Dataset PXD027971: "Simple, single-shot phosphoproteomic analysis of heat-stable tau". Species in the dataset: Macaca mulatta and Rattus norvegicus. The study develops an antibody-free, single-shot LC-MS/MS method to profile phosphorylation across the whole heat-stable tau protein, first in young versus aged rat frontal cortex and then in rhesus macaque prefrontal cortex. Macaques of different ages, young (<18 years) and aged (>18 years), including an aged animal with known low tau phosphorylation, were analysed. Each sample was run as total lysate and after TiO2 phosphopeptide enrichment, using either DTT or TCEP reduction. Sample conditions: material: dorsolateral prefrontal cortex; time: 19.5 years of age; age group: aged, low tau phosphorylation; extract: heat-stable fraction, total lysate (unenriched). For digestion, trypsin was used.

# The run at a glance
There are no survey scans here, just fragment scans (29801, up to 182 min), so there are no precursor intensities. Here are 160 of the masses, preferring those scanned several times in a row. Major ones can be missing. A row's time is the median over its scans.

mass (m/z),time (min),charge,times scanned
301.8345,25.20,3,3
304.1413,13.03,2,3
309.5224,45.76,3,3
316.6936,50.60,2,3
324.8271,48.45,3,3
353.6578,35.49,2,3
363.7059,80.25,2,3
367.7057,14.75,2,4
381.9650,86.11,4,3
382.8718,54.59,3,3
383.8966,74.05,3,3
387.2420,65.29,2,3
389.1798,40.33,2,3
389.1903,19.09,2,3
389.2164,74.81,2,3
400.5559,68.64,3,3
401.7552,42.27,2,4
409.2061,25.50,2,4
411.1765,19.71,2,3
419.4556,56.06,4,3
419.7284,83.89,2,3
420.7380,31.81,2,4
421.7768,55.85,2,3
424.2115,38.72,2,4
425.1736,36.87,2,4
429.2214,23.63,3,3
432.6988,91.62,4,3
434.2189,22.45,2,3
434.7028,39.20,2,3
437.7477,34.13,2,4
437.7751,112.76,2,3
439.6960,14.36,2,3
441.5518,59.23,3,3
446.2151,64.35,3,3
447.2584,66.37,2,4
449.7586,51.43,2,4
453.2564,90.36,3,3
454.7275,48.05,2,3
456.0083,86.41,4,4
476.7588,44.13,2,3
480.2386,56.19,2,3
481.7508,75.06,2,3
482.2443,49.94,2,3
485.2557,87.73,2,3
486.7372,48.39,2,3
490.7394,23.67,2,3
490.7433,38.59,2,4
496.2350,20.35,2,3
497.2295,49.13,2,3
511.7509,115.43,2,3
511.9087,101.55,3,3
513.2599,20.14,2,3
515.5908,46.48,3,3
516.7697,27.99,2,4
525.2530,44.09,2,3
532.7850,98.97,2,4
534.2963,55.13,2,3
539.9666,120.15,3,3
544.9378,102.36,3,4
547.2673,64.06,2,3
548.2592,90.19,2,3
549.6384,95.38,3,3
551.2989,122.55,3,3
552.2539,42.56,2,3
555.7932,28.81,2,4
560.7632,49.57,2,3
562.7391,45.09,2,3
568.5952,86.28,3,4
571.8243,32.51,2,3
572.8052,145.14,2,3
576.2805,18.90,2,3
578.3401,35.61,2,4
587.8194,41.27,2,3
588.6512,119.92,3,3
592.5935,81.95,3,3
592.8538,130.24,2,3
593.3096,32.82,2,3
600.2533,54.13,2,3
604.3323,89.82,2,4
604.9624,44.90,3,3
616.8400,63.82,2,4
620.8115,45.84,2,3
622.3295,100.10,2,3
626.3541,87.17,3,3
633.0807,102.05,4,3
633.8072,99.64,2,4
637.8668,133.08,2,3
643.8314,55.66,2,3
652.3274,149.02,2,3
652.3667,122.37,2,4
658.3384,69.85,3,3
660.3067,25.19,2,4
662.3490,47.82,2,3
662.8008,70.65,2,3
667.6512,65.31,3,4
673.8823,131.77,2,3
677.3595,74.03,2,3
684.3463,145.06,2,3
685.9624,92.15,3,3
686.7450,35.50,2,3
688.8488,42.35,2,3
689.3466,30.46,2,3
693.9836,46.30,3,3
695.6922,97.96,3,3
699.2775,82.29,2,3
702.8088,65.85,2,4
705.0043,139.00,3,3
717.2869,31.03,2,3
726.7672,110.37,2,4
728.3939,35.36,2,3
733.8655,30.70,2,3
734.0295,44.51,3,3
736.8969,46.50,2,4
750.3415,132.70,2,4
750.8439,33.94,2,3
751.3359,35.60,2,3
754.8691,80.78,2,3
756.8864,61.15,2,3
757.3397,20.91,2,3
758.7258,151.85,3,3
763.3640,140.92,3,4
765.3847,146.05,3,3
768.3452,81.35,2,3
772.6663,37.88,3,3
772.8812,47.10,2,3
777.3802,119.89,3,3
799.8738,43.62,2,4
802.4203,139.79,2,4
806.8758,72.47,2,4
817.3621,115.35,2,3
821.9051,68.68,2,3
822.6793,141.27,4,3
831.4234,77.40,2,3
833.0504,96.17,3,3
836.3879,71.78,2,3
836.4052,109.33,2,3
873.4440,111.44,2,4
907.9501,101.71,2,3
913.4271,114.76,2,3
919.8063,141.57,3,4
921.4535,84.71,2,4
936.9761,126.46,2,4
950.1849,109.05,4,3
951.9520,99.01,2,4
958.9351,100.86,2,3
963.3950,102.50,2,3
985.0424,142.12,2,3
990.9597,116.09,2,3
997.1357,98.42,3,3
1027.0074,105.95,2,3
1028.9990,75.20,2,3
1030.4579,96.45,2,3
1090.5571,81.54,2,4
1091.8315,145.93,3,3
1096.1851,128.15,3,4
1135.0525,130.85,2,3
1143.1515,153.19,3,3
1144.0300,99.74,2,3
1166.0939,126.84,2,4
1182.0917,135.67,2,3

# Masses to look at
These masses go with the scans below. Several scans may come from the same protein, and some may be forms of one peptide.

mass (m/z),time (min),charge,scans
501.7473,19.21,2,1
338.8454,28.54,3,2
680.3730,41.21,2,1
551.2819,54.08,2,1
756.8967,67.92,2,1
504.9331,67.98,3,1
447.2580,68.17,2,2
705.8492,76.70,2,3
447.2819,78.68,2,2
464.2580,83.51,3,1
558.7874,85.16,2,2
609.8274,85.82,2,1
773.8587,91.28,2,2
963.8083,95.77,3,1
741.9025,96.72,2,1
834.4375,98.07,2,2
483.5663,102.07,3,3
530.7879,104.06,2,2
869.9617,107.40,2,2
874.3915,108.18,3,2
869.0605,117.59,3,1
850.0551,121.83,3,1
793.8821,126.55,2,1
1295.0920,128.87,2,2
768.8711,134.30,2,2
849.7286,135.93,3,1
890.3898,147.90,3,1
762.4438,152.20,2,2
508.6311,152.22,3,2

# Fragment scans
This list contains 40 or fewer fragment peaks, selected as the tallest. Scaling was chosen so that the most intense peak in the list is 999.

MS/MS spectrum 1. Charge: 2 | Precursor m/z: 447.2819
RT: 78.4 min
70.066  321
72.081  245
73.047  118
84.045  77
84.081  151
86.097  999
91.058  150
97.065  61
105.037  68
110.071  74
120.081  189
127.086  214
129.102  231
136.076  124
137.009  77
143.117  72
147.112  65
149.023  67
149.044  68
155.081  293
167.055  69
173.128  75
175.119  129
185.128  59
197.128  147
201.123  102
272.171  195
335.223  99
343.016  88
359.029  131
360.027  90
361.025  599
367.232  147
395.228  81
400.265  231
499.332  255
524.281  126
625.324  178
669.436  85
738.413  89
Peaks accounted for: 70.066 = imm(P), 72.081 = imm(V), 84.045 = a1, 84.081 = imm(K-NH3), 86.097 = imm(L/I), 175.119 = y1, 197.128 = a2, 272.171 = y2, 335.223 = y6^2, 367.232 = a4, 395.228 = b4, 400.265 = y3, 499.332 = y4, 669.436 = y6
Rank 1: [Gln->pyro-Glu]-QIGLVKPR, probability 99%
Source protein: C-X3-C motif chemokine ligand 1 (CX3CL1, A0A5F8A5C7)

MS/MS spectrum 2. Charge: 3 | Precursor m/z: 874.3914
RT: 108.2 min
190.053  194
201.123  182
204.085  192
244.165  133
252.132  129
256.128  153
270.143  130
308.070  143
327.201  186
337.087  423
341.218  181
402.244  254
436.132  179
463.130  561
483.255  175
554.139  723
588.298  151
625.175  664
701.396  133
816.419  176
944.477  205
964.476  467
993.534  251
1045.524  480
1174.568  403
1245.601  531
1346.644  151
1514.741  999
Peaks accounted for: 190.053 = b1, 252.132 = internal PAT-H2O, 256.128 = internal APS, 270.143 = internal PAT, 308.070 = internal M[Oxidation]C[Carbamidomethyl], 337.087 = b2, 402.244 = y3, 436.132 = internal M[Oxidation]C[Carbamidomethyl]GA, 483.255 = internal PSAVQ, 554.139 = b4, 625.175 = b5, 701.396 = y6, 816.419 = y7, 944.477 = y8, 1045.524 = y9, 1174.568 = y10, 1245.601 = y11, 1346.644 = y12, 1514.741 = y14
Rank 1: [Acetyl]-M[Oxidation]M[Oxidation]C[Carbamidomethyl]GAPSAVQPATAETQDIADQVR, probability 99%
Source protein: Cystatin-B (CSTB, H9EXJ7)

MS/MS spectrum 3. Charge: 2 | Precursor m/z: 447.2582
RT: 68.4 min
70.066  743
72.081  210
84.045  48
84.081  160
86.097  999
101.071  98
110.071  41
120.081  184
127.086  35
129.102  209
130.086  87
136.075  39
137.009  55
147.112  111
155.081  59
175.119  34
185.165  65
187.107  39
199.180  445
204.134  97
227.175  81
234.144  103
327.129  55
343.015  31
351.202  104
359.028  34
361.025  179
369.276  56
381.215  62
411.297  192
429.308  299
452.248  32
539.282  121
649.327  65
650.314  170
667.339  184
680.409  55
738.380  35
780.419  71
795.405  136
Peaks accounted for: 84.045 = imm(Q-NH3), 84.081 = imm(K-NH3), 86.097 = imm(L/I), 101.071 = imm(Q), 120.081 = imm(F), 129.102 = y1-H2O, 130.086 = y1-NH3, 147.112 = y1, 199.180 = a2, 227.175 = b2, 234.144 = y2, 381.215 = y3, 452.248 = y4, 539.282 = y5, 649.327 = y6-H2O, 650.314 = y6-NH3, 667.339 = y6, 780.419 = y7
Rank 1: LLQSAFSK, probability 99%
Source protein: Neuroendocrine convertase 1 (EGK_16709, G7MVG7)

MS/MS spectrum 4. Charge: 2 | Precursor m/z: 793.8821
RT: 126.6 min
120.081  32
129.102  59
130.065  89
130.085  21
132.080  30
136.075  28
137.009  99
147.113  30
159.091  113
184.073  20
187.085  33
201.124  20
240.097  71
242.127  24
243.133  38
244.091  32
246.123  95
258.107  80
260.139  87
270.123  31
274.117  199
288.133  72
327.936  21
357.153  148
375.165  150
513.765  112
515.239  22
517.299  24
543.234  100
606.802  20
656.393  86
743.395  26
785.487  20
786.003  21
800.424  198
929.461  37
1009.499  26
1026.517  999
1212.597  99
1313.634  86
Peaks accounted for: 159.091 = imm(W), 240.097 = internal EQ-H2O, 246.123 = a2, 258.107 = internal EQ, 260.139 = internal WT-CO, 270.123 = internal WT-H2O, 274.117 = b2, 288.133 = internal WT, 357.153 = b3-H2O, 375.165 = b3, 513.765 = y9^2, 543.234 = b4-H2O, 606.802 = y10^2, 743.395 = y6, 800.424 = y7, 929.461 = y8, 1009.499 = y9-NH3, 1026.517 = y9, 1212.597 = y10, 1313.634 = y11
Rank 1: SWTWPEGPEQTLR, probability 99%
Source protein: Intercellular adhesion molecule 5 (ICAM5, F6TPB6)

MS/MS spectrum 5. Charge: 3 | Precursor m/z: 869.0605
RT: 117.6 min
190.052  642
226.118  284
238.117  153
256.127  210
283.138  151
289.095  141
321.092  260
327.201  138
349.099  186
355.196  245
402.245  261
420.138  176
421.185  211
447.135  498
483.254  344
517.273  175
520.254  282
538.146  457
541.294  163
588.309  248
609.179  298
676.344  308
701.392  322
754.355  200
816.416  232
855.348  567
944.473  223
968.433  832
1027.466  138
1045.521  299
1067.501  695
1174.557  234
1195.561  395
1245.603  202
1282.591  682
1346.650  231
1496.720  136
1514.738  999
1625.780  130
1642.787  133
Compared with scan 2, this peptide measures about 15.99 Da lighter. Recurring here: scan 2's y6, y7, y8, y9, y10, y11, y12 and y14. Shifted by that mass: that scan's b2 to 321.092, b4 to 538.146, b5 to 609.179.
Peaks accounted for: 190.052 = b1, 226.118 = internal QP, 238.117 = internal APS-H2O, 256.127 = internal APS, 289.095 = internal C[Carbamidomethyl]GA, 321.092 = b2, 349.099 = internal MC[Carbamidomethyl]G, 355.196 = internal PSAV, 402.245 = y3, 420.138 = internal MC[Carbamidomethyl]GA, 483.254 = internal PSAVQ, 517.273 = y4, 538.146 = b4, 588.309 = y5, 609.179 = b5, 701.392 = y6, 816.416 = y7, 944.473 = y8, 1045.521 = y9, 1174.557 = y10, 1245.603 = y11, 1346.650 = y12, 1496.720 = y14-H2O, 1514.738 = y14, 1625.780 = y15-NH3, 1642.787 = y15
Rank 1: [Acetyl]-M[Oxidation]MC[Carbamidomethyl]GAPSAVQPATAETQDIADQVR, probability 90%; else [Acetyl]-MM[Oxidation]C[Carbamidomethyl]GAPSAVQPATAETQDIADQVR, probability 10%
Source protein: Cystatin-B (CSTB, H9EXJ7)

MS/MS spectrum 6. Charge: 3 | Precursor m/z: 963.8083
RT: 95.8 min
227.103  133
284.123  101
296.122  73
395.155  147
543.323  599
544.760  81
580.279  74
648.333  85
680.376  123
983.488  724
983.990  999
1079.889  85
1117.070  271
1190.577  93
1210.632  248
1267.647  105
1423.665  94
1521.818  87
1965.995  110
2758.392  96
Peaks accounted for: 227.103 = internal PE, 284.123 = internal GPE, 543.323 = y5, 680.376 = y6, 983.488 = y20^2, 983.990 = y20^2 isotope, 1117.070 = y23^2, 1210.632 = y11, 1267.647 = y12, 1965.995 = y20
Rank 1: AQGPESSPAVPPTSSGTAGPGNYVHPLTGR, probability 60%
Source protein: SH3 and multiple ankyrin repeat domains 2 (SHANK2, F7B4V7), if the peptide is right

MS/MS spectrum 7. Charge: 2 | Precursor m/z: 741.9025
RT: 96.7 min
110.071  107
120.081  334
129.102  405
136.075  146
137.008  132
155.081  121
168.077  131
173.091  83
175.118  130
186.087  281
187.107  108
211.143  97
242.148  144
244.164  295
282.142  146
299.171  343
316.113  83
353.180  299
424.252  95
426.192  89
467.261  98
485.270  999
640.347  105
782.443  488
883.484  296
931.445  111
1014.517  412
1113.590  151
Peaks accounted for: 129.102 = y1-H2O, 155.081 = internal PG, 168.077 = b2-H2O, 186.087 = b2, 242.148 = internal GIA, 244.164 = y2, 282.142 = b3-NH3, 299.171 = b3, 353.180 = b4-NH3, 467.261 = y5-H2O, 485.270 = y5, 640.347 = y13-H2O^2, 782.443 = y8, 883.484 = y9, 1014.517 = y10, 1113.590 = y11
Rank 1: QGIAVMTPTVPGSPK, probability 99%
Source protein: SH3 and multiple ankyrin repeat domains 2 (SHANK2, F7B4V7)

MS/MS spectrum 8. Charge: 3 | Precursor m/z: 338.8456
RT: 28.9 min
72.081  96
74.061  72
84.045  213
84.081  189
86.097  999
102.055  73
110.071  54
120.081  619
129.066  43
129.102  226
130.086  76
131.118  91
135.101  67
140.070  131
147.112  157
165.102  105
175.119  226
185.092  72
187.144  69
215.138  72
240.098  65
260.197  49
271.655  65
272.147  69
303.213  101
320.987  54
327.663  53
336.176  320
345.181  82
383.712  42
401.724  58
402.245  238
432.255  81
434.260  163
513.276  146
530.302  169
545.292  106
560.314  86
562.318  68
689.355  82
Peaks accounted for: 72.081 = imm(V), 74.061 = imm(T), 84.045 = imm(E-H2O), 86.097 = imm(L/I), 102.055 = imm(E), 175.119 = y1, 215.138 = a2, 272.147 = y5^2, 327.663 = y6-NH3^2, 336.176 = y6^2
Rank 1: IETQGDPVR, probability 60%
Source protein: Band 4.1-like protein 4A (EGK_16750, G7MVJ2), if the peptide is right

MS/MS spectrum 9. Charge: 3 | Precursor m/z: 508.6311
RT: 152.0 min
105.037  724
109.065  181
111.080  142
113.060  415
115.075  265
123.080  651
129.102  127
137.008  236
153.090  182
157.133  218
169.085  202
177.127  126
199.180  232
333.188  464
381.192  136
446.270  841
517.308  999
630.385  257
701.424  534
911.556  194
Peaks accounted for: 199.180 = a2, 333.188 = y3, 446.270 = y4, 517.308 = y5, 630.385 = y6, 701.424 = y7, 911.556 = y9
Rank 1: LLDPSSPLALALSAR, probability 90%
Source protein: SH3 and multiple ankyrin repeat domains 2 (SHANK2, F7B4V7)

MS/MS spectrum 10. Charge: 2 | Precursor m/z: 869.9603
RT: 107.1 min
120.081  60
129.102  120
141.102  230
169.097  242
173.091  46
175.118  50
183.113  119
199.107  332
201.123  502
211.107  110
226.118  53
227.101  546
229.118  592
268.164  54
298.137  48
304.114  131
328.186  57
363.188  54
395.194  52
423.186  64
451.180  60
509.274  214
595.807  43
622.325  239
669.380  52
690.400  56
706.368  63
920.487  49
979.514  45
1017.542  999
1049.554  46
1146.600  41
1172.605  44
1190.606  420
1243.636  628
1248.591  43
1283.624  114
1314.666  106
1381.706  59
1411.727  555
Peaks accounted for: 129.102 = y1-H2O, 141.102 = internal PA-CO, 169.097 = internal PA, 199.107 = internal PT, 201.123 = a2, 211.107 = b2-H2O, 227.101 = internal PE, 229.118 = b2, 268.164 = internal VPA, 298.137 = internal APE, 328.186 = b3, 363.188 = y3, 395.194 = internal PAPE, 509.274 = y9^2, 622.325 = y11^2, 690.400 = y6, 706.368 = y13^2, 1017.542 = y9, 1146.600 = y10, 1243.636 = y11, 1314.666 = y12, 1411.727 = y13
Rank 1: EVVPAPEPTETLLSEK, probability 99%
Source protein: Bcl-2-like protein 13 (EGK_02768, A0A8J8XX42)

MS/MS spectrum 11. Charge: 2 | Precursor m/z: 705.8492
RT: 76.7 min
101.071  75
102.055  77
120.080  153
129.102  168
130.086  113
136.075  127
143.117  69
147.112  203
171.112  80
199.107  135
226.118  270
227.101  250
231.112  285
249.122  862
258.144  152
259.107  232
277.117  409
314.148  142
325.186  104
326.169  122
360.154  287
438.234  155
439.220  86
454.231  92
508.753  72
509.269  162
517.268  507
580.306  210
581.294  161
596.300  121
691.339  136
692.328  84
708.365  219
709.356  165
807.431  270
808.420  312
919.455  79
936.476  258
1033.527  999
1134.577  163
Peaks accounted for: 101.071 = imm(Q), 102.055 = a1, 120.080 = imm(F), 129.102 = y1-H2O, 130.086 = y1-NH3, 136.075 = imm(Y), 147.112 = y1, 171.112 = internal TP-CO, 199.107 = internal TP, 227.101 = internal PQ[Deamidated], 249.122 = a2, 258.144 = y2-NH3, 259.107 = b2-H2O, 277.117 = b2, 326.169 = internal PQ[Deamidated]V, 360.154 = b3-H2O, 438.234 = y3, 454.231 = internal PQ[Deamidated]VQ, 508.753 = y9-NH3^2, 509.269 = y4, 517.268 = y9^2, 580.306 = y5, 596.300 = internal PQ[Deamidated]VQAA, 691.339 = y6-NH3, 708.365 = y6, 807.431 = y7, 919.455 = y8-NH3, 936.476 = y8, 1033.527 = y9, 1134.577 = y10
Rank 1: EFTPQ[Deamidated]VQAAYQK, probability 50%; else EFTPQVQ[Deamidated]AAYQK, probability 40%
Source protein: Hemoglobin subunit beta (HBB, P02026) (or a close relative)

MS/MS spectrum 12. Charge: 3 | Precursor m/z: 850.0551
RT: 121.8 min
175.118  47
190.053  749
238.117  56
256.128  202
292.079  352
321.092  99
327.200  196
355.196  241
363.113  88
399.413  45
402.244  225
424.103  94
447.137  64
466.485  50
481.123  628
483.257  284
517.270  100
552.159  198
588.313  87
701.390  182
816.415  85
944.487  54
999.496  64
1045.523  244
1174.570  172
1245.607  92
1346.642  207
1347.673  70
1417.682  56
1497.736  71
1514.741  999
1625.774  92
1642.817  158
Compared with scan 5, this peptide measures about 57.02 Da lighter. Recurring here: that scan's y6, y7, y8, y9, y10, y11, y12 and y14.
Peaks accounted for: 175.118 = y1, 238.117 = internal APS-H2O, 256.128 = internal APS, 292.079 = internal MC[Carbamidomethyl], 355.196 = internal PSAV, 402.244 = y3, 517.270 = y4, 588.313 = y5, 701.390 = y6, 816.415 = y7, 944.487 = y8, 999.496 = y19^2, 1045.523 = y9, 1174.570 = y10, 1245.607 = y11, 1346.642 = y12, 1417.682 = y13, 1497.736 = y14-NH3, 1514.741 = y14, 1625.774 = y15-H2O
Rank 1: MMC[Carbamidomethyl]GAPSAVQ[Deamidated]PATAETQDIADQVR, probability 55%; else MMC[Carbamidomethyl]GAPSAVQPATAETQDIADQVR with an M+1 precursor, probability 30%
Source protein: Cystatin-B (CSTB, H9EXJ7)

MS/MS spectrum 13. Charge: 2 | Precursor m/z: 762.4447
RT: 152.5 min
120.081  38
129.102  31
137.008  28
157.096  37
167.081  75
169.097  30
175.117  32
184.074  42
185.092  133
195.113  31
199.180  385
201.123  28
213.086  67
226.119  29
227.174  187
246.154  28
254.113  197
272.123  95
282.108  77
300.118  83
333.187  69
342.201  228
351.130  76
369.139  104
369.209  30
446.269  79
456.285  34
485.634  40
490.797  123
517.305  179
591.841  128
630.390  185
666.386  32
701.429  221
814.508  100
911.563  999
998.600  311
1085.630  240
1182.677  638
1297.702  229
The same neutral mass as scan 9, at another charge. Recurring here: scan 9's y3, y4, y5, y6, y7 and y9.
Peaks accounted for: 157.096 = internal PS-CO, 167.081 = internal PS-H2O, 175.117 = y1, 185.092 = internal PS, 199.180 = a2, 201.123 = internal LS, 213.086 = internal DP, 227.174 = b2, 246.154 = y2, 254.113 = internal PSS-H2O, 272.123 = internal PSS, 282.108 = internal DPS-H2O, 300.118 = internal DPS, 333.187 = y3, 342.201 = b3, 369.209 = internal SPLA, 446.269 = y4, 456.285 = y9^2, 490.797 = y10-H2O^2, 517.305 = y5, 591.841 = y12^2, 630.390 = y6, 701.429 = y7, 814.508 = y8, 911.563 = y9, 998.600 = y10, 1085.630 = y11, 1182.677 = y12, 1297.702 = y13
Rank 1: LLDPSSPLALALSAR, probability 99%
Source protein: SH3 and multiple ankyrin repeat domains 2 (SHANK2, F7B4V7)

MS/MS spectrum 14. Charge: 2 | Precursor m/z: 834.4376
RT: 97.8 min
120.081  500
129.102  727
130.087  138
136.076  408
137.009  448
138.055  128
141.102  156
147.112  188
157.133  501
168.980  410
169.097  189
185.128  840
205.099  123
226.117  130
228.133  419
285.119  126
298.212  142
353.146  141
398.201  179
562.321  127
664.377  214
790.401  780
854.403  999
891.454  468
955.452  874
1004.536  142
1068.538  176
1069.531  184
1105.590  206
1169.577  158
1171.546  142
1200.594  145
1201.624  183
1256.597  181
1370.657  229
Peaks accounted for: 120.081 = imm(F), 129.102 = y1-H2O, 130.087 = y1-NH3, 147.112 = y1, 157.133 = a2, 185.128 = b2, 228.133 = internal IN, 298.212 = b3, 790.401 = y14-NH3^2, 854.403 = y7, 891.454 = y8-CH4SO, 955.452 = y8, 1004.536 = y9-CH4SO, 1068.538 = y9, 1105.590 = y10-CH4SO, 1169.577 = y10, 1370.657 = y12
Rank 1: AIINSTITPNM[Oxidation]TFTK, probability 99%
Source protein: Homer protein homolog 1 (HOMER1, F7HNK9)

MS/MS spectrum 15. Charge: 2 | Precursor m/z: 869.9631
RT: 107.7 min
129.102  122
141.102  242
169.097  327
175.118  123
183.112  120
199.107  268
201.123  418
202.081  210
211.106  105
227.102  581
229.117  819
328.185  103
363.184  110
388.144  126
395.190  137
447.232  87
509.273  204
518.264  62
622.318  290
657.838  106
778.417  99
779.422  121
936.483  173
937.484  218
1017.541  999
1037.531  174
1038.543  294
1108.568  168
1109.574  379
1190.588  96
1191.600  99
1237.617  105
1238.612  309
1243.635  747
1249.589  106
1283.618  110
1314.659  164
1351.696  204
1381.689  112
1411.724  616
Same precursor as scan 10. The peaks in common include that scan's b3, y3, y9, y9^2, y11, y11^2, y12 and y13.
Peaks accounted for: 129.102 = y1-H2O, 141.102 = internal PA-CO, 169.097 = internal PA, 199.107 = internal PT, 201.123 = a2, 211.106 = b2-H2O, 227.102 = internal PE, 229.117 = b2, 328.185 = b3, 363.184 = y3, 395.190 = internal PAPE, 509.273 = y9^2, 622.318 = y11^2, 657.838 = y12^2, 1017.541 = y9, 1243.635 = y11, 1314.659 = y12, 1411.724 = y13
Rank 1: EVVPAPEPTETLLSEK, probability 90%
Source protein: Bcl-2-like protein 13 (EGK_02768, A0A8J8XX42)
Further peaks fit a co-eluting peptide: NSGELEATSAFLASGQR, 2+, precursor 869.43. Ions: 175.118 = y1, 202.081 = b2, 388.144 = b4, 447.232 = y4, 518.264 = y5, 778.417 = y7, 936.483 = y9, 1037.531 = y10, 1108.568 = y11

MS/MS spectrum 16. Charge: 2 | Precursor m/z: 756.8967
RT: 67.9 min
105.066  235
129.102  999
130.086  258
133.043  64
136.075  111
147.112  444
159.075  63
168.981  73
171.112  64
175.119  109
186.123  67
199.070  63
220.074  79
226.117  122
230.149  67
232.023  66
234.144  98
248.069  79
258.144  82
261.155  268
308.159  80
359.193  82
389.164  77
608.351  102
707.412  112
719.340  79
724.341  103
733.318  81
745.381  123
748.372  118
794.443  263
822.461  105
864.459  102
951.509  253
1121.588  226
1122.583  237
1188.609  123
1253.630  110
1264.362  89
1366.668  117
Peaks accounted for: 129.102 = y1-H2O, 130.086 = y1-NH3, 147.112 = y1, 261.155 = y2, 608.351 = b6, 707.412 = b7, 719.340 = y6, 748.372 = parent-NH3^2, 794.443 = b8, 1121.588 = b11, 1122.583 = b11 isotope, 1188.609 = y11, 1366.668 = b13
Rank 1: RAPSPVVSPTEMNK, probability 99%
Source protein: SH3 and multiple ankyrin repeat domains 2 (SHANK2, F7B4V7)

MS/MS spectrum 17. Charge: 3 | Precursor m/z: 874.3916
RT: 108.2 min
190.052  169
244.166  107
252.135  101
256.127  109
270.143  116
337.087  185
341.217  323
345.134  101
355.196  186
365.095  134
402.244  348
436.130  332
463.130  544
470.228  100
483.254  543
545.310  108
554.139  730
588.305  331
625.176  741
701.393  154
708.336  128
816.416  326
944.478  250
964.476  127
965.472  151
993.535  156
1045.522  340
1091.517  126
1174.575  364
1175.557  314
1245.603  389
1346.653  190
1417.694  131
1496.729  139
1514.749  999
The same precursor as scan 2 and at about the same time. Shared peaks include scan 2's y6, y7, y8, y9, y10, y11, y12 and y14.
Peaks accounted for: 190.052 = b1, 252.135 = internal PAT-H2O, 256.127 = internal APS, 270.143 = internal PAT, 337.087 = b2, 355.196 = internal PSAV, 365.095 = internal M[Oxidation]C[Carbamidomethyl]G, 402.244 = y3, 436.130 = internal M[Oxidation]C[Carbamidomethyl]GA, 483.254 = internal PSAVQ, 554.139 = b4, 588.305 = y5, 625.176 = b5, 701.393 = y6, 816.416 = y7, 944.478 = y8, 1045.522 = y9, 1174.575 = y10, 1245.603 = y11, 1346.653 = y12, 1417.694 = y13, 1496.729 = y14-H2O, 1514.749 = y14
Rank 1: [Acetyl]-M[Oxidation]M[Oxidation]C[Carbamidomethyl]GAPSAVQPATAETQDIADQVR, probability 99%
Source protein: Cystatin-B (CSTB, H9EXJ7)

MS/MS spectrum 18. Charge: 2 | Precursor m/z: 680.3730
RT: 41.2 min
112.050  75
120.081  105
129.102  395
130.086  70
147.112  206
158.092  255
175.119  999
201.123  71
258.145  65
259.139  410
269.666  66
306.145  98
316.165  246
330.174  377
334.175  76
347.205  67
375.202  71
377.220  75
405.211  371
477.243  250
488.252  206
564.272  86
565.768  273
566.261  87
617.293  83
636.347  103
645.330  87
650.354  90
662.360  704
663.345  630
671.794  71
Peaks accounted for: none
Rank 1: unidentified

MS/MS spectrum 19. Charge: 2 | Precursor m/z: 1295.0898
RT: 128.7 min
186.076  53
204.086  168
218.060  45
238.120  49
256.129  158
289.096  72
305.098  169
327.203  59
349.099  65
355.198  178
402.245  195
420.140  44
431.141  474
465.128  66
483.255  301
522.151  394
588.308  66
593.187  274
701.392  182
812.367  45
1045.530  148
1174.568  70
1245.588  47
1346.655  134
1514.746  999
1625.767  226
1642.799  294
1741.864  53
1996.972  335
Relative to scan 5, this peptide measures about 15.99 Da lighter. Shared peaks include scan 5's y3, y5, y6, y9, y10, y12, y14 and y15. Moved by the same mass: that scan's b2 to 305.098, b4 to 522.151, b5 to 593.187.
Peaks accounted for: 218.060 = internal C[Carbamidomethyl]G, 238.120 = internal APS-H2O, 256.129 = internal APS, 289.096 = internal C[Carbamidomethyl]GA, 305.098 = b2, 349.099 = internal MC[Carbamidomethyl]G, 355.198 = internal PSAV, 402.245 = y3, 465.128 = b3, 483.255 = internal PSAVQ, 522.151 = b4, 588.308 = y5, 593.187 = b5, 701.392 = y6, 1045.530 = y9, 1174.568 = y10, 1346.655 = y12, 1514.746 = y14, 1625.767 = y15-NH3, 1642.799 = y15, 1741.864 = y16, 1996.972 = y19
Rank 1: [Acetyl]-MMC[Carbamidomethyl]GAPSAVQPATAETQDIADQVR, probability 99%
Source protein: Cystatin-B (CSTB, H9EXJ7)

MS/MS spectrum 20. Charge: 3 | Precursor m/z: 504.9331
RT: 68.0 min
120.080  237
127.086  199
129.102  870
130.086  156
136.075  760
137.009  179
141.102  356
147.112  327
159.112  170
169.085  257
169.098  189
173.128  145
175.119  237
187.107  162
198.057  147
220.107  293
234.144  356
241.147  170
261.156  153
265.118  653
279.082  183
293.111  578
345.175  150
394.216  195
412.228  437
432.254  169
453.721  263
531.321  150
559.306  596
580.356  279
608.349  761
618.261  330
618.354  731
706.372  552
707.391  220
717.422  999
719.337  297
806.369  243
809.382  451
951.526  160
Same neutral mass as scan 16, at another charge and at about the same time. Shared peaks include that scan's b6, y1, y2 and y6.
Peaks accounted for: 129.102 = y1-H2O, 130.086 = y1-NH3, 147.112 = y1, 261.156 = y2, 394.216 = b4-H2O, 412.228 = b4, 580.356 = a6, 608.349 = b6, 719.337 = y6, 806.369 = y7
Rank 1: RAPSPVVSPTEMNK, probability 90%
Source protein: SH3 and multiple ankyrin repeat domains 2 (SHANK2, F7B4V7)

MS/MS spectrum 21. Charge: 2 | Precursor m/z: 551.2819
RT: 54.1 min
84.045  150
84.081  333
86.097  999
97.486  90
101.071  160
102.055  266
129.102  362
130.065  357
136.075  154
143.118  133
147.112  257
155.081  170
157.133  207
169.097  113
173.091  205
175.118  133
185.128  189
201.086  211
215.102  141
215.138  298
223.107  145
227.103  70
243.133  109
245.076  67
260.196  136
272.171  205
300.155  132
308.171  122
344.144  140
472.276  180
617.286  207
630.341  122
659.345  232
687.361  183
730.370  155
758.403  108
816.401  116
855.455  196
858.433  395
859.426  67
Peaks accounted for: 84.045 = imm(E-H2O), 86.097 = imm(L/I), 102.055 = imm(E), 175.118 = y1, 215.102 = b2, 344.144 = b3, 659.345 = y7
Rank 1: VDEVGGEALGR, probability 60%; else LEGALSEEPR with an M+1 precursor, probability 10%
Source protein: Hemoglobin subunit beta (HBB, P02026) (or a close relative), if the peptide is right

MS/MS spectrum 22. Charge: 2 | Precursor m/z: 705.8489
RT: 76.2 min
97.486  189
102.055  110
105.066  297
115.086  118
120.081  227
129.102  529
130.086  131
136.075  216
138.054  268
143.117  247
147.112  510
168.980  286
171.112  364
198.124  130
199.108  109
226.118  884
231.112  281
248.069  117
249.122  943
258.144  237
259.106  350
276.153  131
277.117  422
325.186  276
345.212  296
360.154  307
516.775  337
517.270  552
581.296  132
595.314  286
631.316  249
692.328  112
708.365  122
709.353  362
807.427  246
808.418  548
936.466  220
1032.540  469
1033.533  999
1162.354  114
Peaks accounted for: 102.055 = a1, 120.081 = imm(F), 129.102 = y1-H2O, 130.086 = y1-NH3, 136.075 = imm(Y), 147.112 = y1, 171.112 = internal TP-CO, 198.124 = internal PQ-CO, 199.108 = internal TP, 226.118 = internal PQ, 249.122 = a2, 258.144 = y2-H2O, 259.106 = b2-H2O, 276.153 = y2, 277.117 = b2, 325.186 = internal PQV, 360.154 = b3-H2O, 517.270 = y9^2, 581.296 = y5, 692.328 = y6-NH3, 709.353 = y6, 808.418 = y7, 936.466 = y8, 1033.533 = y9
Rank 1: EFTPQVQAAYQ[Deamidated]K, probability 99%
Source protein: Hemoglobin subunit beta (HBB, P02026) (or a close relative)

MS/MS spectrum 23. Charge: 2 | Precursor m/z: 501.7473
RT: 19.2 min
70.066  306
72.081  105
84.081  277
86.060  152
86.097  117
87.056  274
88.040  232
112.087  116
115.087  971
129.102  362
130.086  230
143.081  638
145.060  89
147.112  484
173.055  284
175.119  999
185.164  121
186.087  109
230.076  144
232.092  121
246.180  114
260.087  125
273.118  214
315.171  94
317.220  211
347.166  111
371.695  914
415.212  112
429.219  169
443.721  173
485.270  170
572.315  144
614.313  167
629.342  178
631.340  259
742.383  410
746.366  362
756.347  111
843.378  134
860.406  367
Peaks accounted for: 72.081 = imm(V), 84.081 = imm(K-NH3), 87.056 = imm(N), 88.040 = imm(D), 115.087 = a2, 129.102 = y1-H2O, 130.086 = y1-NH3, 143.081 = b2, 147.112 = y1, 246.180 = y2, 317.220 = y3, 485.270 = y5-H2O, 614.313 = y6-NH3, 631.340 = y6, 746.366 = y7, 843.378 = y8-NH3, 860.406 = y8
Rank 1: AANDQGEAVK, probability 99%
Source protein: Intercellular adhesion molecule 5 (ICAM5, F6TPB6)

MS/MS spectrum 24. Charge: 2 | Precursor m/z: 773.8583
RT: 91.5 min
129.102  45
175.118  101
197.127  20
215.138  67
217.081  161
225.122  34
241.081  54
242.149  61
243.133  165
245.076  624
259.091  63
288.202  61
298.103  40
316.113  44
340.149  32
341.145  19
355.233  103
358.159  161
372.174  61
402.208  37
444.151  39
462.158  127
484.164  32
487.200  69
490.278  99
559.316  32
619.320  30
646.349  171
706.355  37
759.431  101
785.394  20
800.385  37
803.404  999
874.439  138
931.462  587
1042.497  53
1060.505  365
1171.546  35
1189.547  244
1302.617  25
Peaks accounted for: 175.118 = y1, 215.138 = internal EL-CO, 217.081 = a2, 225.122 = internal EL-H2O, 241.081 = internal EE-H2O, 243.133 = internal EL, 245.076 = b2, 259.091 = internal EE, 288.202 = y2, 298.103 = internal EEG-H2O, 316.113 = internal EEG, 340.149 = b3-H2O, 358.159 = b3, 372.174 = internal ELE, 402.208 = y7^2, 487.200 = b4, 490.278 = y4, 619.320 = y5, 706.355 = y6, 785.394 = y7-H2O, 803.404 = y7, 874.439 = y8, 931.462 = y9, 1042.497 = y10-H2O, 1060.505 = y10, 1171.546 = y11-H2O, 1189.547 = y11
Rank 1: DELEEGAPSEAMLR, probability 99%
Source protein: Neuroendocrine convertase 1 (EGK_16709, G7MVG7)

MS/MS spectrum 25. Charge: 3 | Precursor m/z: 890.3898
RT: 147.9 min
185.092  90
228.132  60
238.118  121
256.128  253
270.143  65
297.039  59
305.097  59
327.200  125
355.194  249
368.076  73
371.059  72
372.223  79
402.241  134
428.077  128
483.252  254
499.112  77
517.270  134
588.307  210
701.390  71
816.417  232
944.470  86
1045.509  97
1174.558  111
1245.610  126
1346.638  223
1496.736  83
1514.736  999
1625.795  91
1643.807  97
Compared with scan 19, this peptide measures about 79.98 Da heavier. The peaks in common include that scan's b2, y3, y5, y6, y9, y10, y12 and y14.
Peaks accounted for: 228.132 = internal VQ, 270.143 = internal PAT, 305.097 = b2, 402.241 = y3, 517.270 = y4, 588.307 = y5, 701.390 = y6, 816.417 = y7, 944.470 = y8, 1045.509 = y9, 1174.558 = y10, 1245.610 = y11, 1346.638 = y12, 1496.736 = y14-H2O, 1514.736 = y14
Rank 1: [Acetyl]-MMC[Carbamidomethyl]GAPS[Phospho]AVQPATAETQDIADQVR, probability 90%
Source protein: Cystatin-B (CSTB, H9EXJ7)

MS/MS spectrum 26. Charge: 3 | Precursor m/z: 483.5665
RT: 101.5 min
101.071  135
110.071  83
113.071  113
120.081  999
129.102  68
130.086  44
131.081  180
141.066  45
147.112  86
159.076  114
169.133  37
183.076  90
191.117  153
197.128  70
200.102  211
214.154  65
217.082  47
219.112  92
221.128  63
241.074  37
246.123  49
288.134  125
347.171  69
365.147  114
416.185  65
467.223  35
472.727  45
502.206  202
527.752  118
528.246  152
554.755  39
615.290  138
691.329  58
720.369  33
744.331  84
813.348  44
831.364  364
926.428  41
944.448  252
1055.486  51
Peaks accounted for: 101.071 = imm(Q), 110.071 = imm(H), 120.081 = imm(F), 129.102 = y1-H2O, 130.086 = y1-NH3, 131.081 = a2, 141.066 = b2-H2O, 147.112 = y1, 159.076 = b2, 183.076 = y3^2, 191.117 = internal FA-CO, 200.102 = internal AQ, 217.082 = internal SE, 219.112 = internal FA, 241.074 = internal HC, 288.134 = b3-H2O, 347.171 = internal FAQ, 365.147 = y3, 416.185 = y7^2, 467.223 = internal SELH, 472.727 = y8^2, 502.206 = y4, 527.752 = y9-H2O^2, 528.246 = y9-NH3^2, 615.290 = y5, 744.331 = y6, 813.348 = y7-H2O, 831.364 = y7, 926.428 = y8-H2O, 944.448 = y8, 1055.486 = y9-NH3
Rank 1: GTFAQLSELHCDK, probability 99%
Source protein: Hemoglobin subunit beta (HBB, P02026) (or a close relative)

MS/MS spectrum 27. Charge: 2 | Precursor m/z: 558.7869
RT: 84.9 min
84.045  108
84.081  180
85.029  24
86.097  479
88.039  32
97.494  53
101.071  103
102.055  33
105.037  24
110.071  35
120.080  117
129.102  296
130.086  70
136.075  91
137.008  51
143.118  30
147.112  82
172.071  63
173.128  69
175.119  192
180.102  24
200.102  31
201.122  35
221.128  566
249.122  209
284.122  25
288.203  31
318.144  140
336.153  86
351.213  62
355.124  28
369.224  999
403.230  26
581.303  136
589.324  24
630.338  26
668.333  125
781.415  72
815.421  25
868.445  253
Peaks accounted for: 86.097 = imm(L/I), 88.039 = imm(D), 120.080 = imm(F), 173.128 = internal SL-CO, 175.119 = y1, 201.122 = internal SL, 221.128 = a2, 249.122 = b2, 318.144 = b3-H2O, 336.153 = b3, 351.213 = y3-H2O, 369.224 = y3, 581.303 = y5, 668.333 = y6, 781.415 = y7, 868.445 = y8
Rank 1: TFSLSPDPPR, probability 99%
Source protein: Intercellular adhesion molecule 5 (ICAM5, F6TPB6)

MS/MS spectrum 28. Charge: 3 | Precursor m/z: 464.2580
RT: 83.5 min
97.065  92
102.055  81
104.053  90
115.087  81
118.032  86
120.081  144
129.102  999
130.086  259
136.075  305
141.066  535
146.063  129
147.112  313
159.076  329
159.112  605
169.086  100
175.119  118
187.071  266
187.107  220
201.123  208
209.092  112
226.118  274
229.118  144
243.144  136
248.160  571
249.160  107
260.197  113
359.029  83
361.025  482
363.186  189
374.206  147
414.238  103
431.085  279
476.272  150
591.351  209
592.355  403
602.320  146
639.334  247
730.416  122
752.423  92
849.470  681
Peaks accounted for: 129.102 = y1-H2O, 130.086 = y1-NH3, 136.075 = imm(Y), 147.112 = y1, 159.076 = a2, 187.071 = b2, 248.160 = y2, 363.186 = y3, 374.206 = internal PLY, 476.272 = y4, 602.320 = internal PLYID, 752.423 = b7, 849.470 = y7
Rank 1: ADLNKPLYIDTK, probability 99%
Source protein: SH3 and multiple ankyrin repeat domains 2 (SHANK2, F7B4V7)

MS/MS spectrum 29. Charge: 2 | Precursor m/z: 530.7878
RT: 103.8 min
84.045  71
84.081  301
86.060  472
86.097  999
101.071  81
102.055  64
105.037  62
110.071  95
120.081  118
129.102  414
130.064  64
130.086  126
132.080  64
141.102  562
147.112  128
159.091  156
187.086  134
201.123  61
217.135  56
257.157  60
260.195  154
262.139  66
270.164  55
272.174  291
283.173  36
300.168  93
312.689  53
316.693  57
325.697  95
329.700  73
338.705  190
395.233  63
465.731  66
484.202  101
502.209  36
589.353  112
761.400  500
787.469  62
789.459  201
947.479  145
Peaks accounted for: 84.045 = imm(E-H2O), 84.081 = imm(K-NH3), 86.097 = imm(L/I), 102.055 = imm(E), 129.102 = y1-H2O, 130.086 = y1-NH3, 147.112 = y1, 159.091 = imm(W), 201.123 = internal VT, 260.195 = y2, 272.174 = a2, 300.168 = b2, 465.731 = y8-NH3^2, 589.353 = y5, 761.400 = y7, 947.479 = y8
Rank 1: LWGDVTEIK, probability 99%
Source protein: SH3 and multiple ankyrin repeat domains 2 (SHANK2, F7B4V7)

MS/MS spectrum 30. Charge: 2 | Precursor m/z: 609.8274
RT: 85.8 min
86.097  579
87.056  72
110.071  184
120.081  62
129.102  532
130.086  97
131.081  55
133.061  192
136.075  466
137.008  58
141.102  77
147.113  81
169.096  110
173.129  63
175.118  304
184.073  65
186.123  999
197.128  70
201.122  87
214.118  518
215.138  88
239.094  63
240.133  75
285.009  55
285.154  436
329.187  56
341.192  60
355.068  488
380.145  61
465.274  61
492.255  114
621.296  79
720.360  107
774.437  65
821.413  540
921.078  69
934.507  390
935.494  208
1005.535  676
Peaks accounted for: 86.097 = imm(L/I), 87.056 = a1, 136.075 = imm(Y), 173.129 = internal TV-CO, 175.118 = y1, 186.123 = a2, 197.128 = internal IT-H2O, 201.122 = internal TV, 214.118 = b2, 215.138 = internal IT, 285.154 = b3, 492.255 = y4, 621.296 = y5, 720.360 = y6, 821.413 = y7, 1005.535 = y9
Rank 1: NVAITVEYGPR, probability 99%
Source protein: Intercellular adhesion molecule 5 (ICAM5, F6TPB6)

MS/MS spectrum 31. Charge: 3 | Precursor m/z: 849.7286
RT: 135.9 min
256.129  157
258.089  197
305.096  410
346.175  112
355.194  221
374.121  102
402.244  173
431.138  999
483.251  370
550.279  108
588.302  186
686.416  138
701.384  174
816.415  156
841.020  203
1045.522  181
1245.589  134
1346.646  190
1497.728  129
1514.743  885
Relative to scan 19, the neutral mass is about 42.00 Da lighter. Recurring here: scan 19's y3, y5, y6, y9, y12 and y14.
Peaks accounted for: 256.129 = internal APS, 355.194 = internal PSAV, 402.244 = y3, 483.251 = internal PSAVQ, 588.302 = y5, 701.384 = y6, 816.415 = y7, 1045.522 = y9, 1245.589 = y11, 1346.646 = y12, 1497.728 = y14-NH3, 1514.743 = y14
Rank 1: MMC[Carbamidomethyl]GAPSAVQPATAETQDIADQVR, probability 90%
Source protein: Cystatin-B (CSTB, H9EXJ7)

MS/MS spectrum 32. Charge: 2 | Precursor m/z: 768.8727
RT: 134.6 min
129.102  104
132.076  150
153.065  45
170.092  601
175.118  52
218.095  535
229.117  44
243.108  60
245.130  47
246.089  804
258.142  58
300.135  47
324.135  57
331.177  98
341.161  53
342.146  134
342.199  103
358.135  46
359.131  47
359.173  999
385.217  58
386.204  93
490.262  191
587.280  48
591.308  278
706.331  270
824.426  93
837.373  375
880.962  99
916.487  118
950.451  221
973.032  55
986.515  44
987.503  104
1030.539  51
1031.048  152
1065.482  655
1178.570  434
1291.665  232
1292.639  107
Peaks accounted for: 129.102 = y1-H2O, 218.095 = a2, 229.117 = internal ID, 245.130 = internal ML, 246.089 = b2, 258.142 = y2-NH3, 331.177 = a3, 341.161 = b3-H2O, 342.146 = b3-NH3, 342.199 = internal LID, 359.173 = b3, 385.217 = y3-H2O, 386.204 = y3-NH3, 490.262 = y4, 587.280 = b5, 591.308 = y5, 706.331 = y6, 837.373 = y7, 950.451 = y8, 1065.482 = y9, 1178.570 = y10, 1291.665 = y11
Rank 1: NMLIDIMDTSQQK, probability 99%
Source protein: SH3 and multiple ankyrin repeat domains 2 (SHANK2, F7B4V7)

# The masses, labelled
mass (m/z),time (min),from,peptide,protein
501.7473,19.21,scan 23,AANDQGEAVK,ICAM5
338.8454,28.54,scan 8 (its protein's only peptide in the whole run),IETQGDPVR (uncertain),"Band 4.1-like protein 4A (G7MVJ2), if the peptide is right (rests on one peptide)"
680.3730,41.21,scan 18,unassigned,-
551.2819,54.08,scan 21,VDEVGGEALGR (uncertain),"HBB (or a close relative), if the peptide is right"
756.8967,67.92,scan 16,RAPSPVVSPTEMNK,SHANK2
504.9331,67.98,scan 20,RAPSPVVSPTEMNK,SHANK2
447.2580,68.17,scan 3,LLQSAFSK,Neuroendocrine convertase 1 (G7MVG7)
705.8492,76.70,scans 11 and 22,EFTPQVQAAYQ[Deamidated]K,HBB (or a close relative)
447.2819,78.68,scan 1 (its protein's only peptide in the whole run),[Gln->pyro-Glu]-QIGLVKPR,CX3CL1 (rests on one peptide)
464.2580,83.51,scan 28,ADLNKPLYIDTK,SHANK2
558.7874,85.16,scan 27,TFSLSPDPPR,ICAM5
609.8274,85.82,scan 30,NVAITVEYGPR,ICAM5
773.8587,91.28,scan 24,DELEEGAPSEAMLR,Neuroendocrine convertase 1 (G7MVG7)
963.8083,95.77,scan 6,AQGPESSPAVPPTSSGTAGPGNYVHPLTGR (uncertain),"SHANK2, if the peptide is right"
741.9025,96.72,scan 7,QGIAVMTPTVPGSPK,SHANK2
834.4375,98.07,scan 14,AIINSTITPNM[Oxidation]TFTK,HOMER1
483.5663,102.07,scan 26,GTFAQLSELHCDK,HBB (or a close relative)
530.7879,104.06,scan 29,LWGDVTEIK,SHANK2
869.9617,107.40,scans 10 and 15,EVVPAPEPTETLLSEK,Bcl-2-like protein 13 (A0A8J8XX42)
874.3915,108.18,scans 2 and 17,[Acetyl]-M[Oxidation]M[Oxidation]C[Carbamidomethyl]GAPSAVQPATAETQDIADQVR,CSTB
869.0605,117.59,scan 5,[Acetyl]-M[Oxidation]MC[Carbamidomethyl]GAPSAVQPATAETQDIADQVR (site uncertain),CSTB
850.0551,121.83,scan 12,MMC[Carbamidomethyl]GAPSAVQ[Deamidated]PATAETQDIADQVR (uncertain),CSTB
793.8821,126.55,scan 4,SWTWPEGPEQTLR,ICAM5
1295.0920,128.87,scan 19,[Acetyl]-MMC[Carbamidomethyl]GAPSAVQPATAETQDIADQVR,CSTB
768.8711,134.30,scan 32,NMLIDIMDTSQQK,SHANK2
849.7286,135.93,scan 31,MMC[Carbamidomethyl]GAPSAVQPATAETQDIADQVR,CSTB
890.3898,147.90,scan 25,[Acetyl]-MMC[Carbamidomethyl]GAPS[Phospho]AVQPATAETQDIADQVR,CSTB
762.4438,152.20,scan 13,LLDPSSPLALALSAR,SHANK2
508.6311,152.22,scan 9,LLDPSSPLALALSAR,SHANK2

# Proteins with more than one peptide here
- Scans 3 and 24: 2 peptides of Neuroendocrine convertase 1 (EGK_16709, G7MVG7). These scans cover residues 656-677 of its 753 residues.
- Scans 4, 23, 27 and 30: 4 peptides of Intercellular adhesion molecule 5 (ICAM5, F6TPB6). These scans cover residues 223-232, 418-430, 472-481 and 564-574 of its 924 residues.
- Scans 7, 9, 13, 16, 20, 28, 29 and 32: 6 peptides of SH3 and multiple ankyrin repeat domains 2 (SHANK2, F7B4V7). These scans cover residues 231-245, 621-635, 653-664, 709-721, 1016-1024 and 1118-1131 of its 1261 residues. Scan 6 may belong here too.
- Scans 11, 22 and 26: 2 peptides of Hemoglobin subunit beta (HBB, P02026). These scans cover residues 83-95 and 121-132 of its 146 residues. 1 of the peptides could also come from a close relative. Scan 21 may belong here too.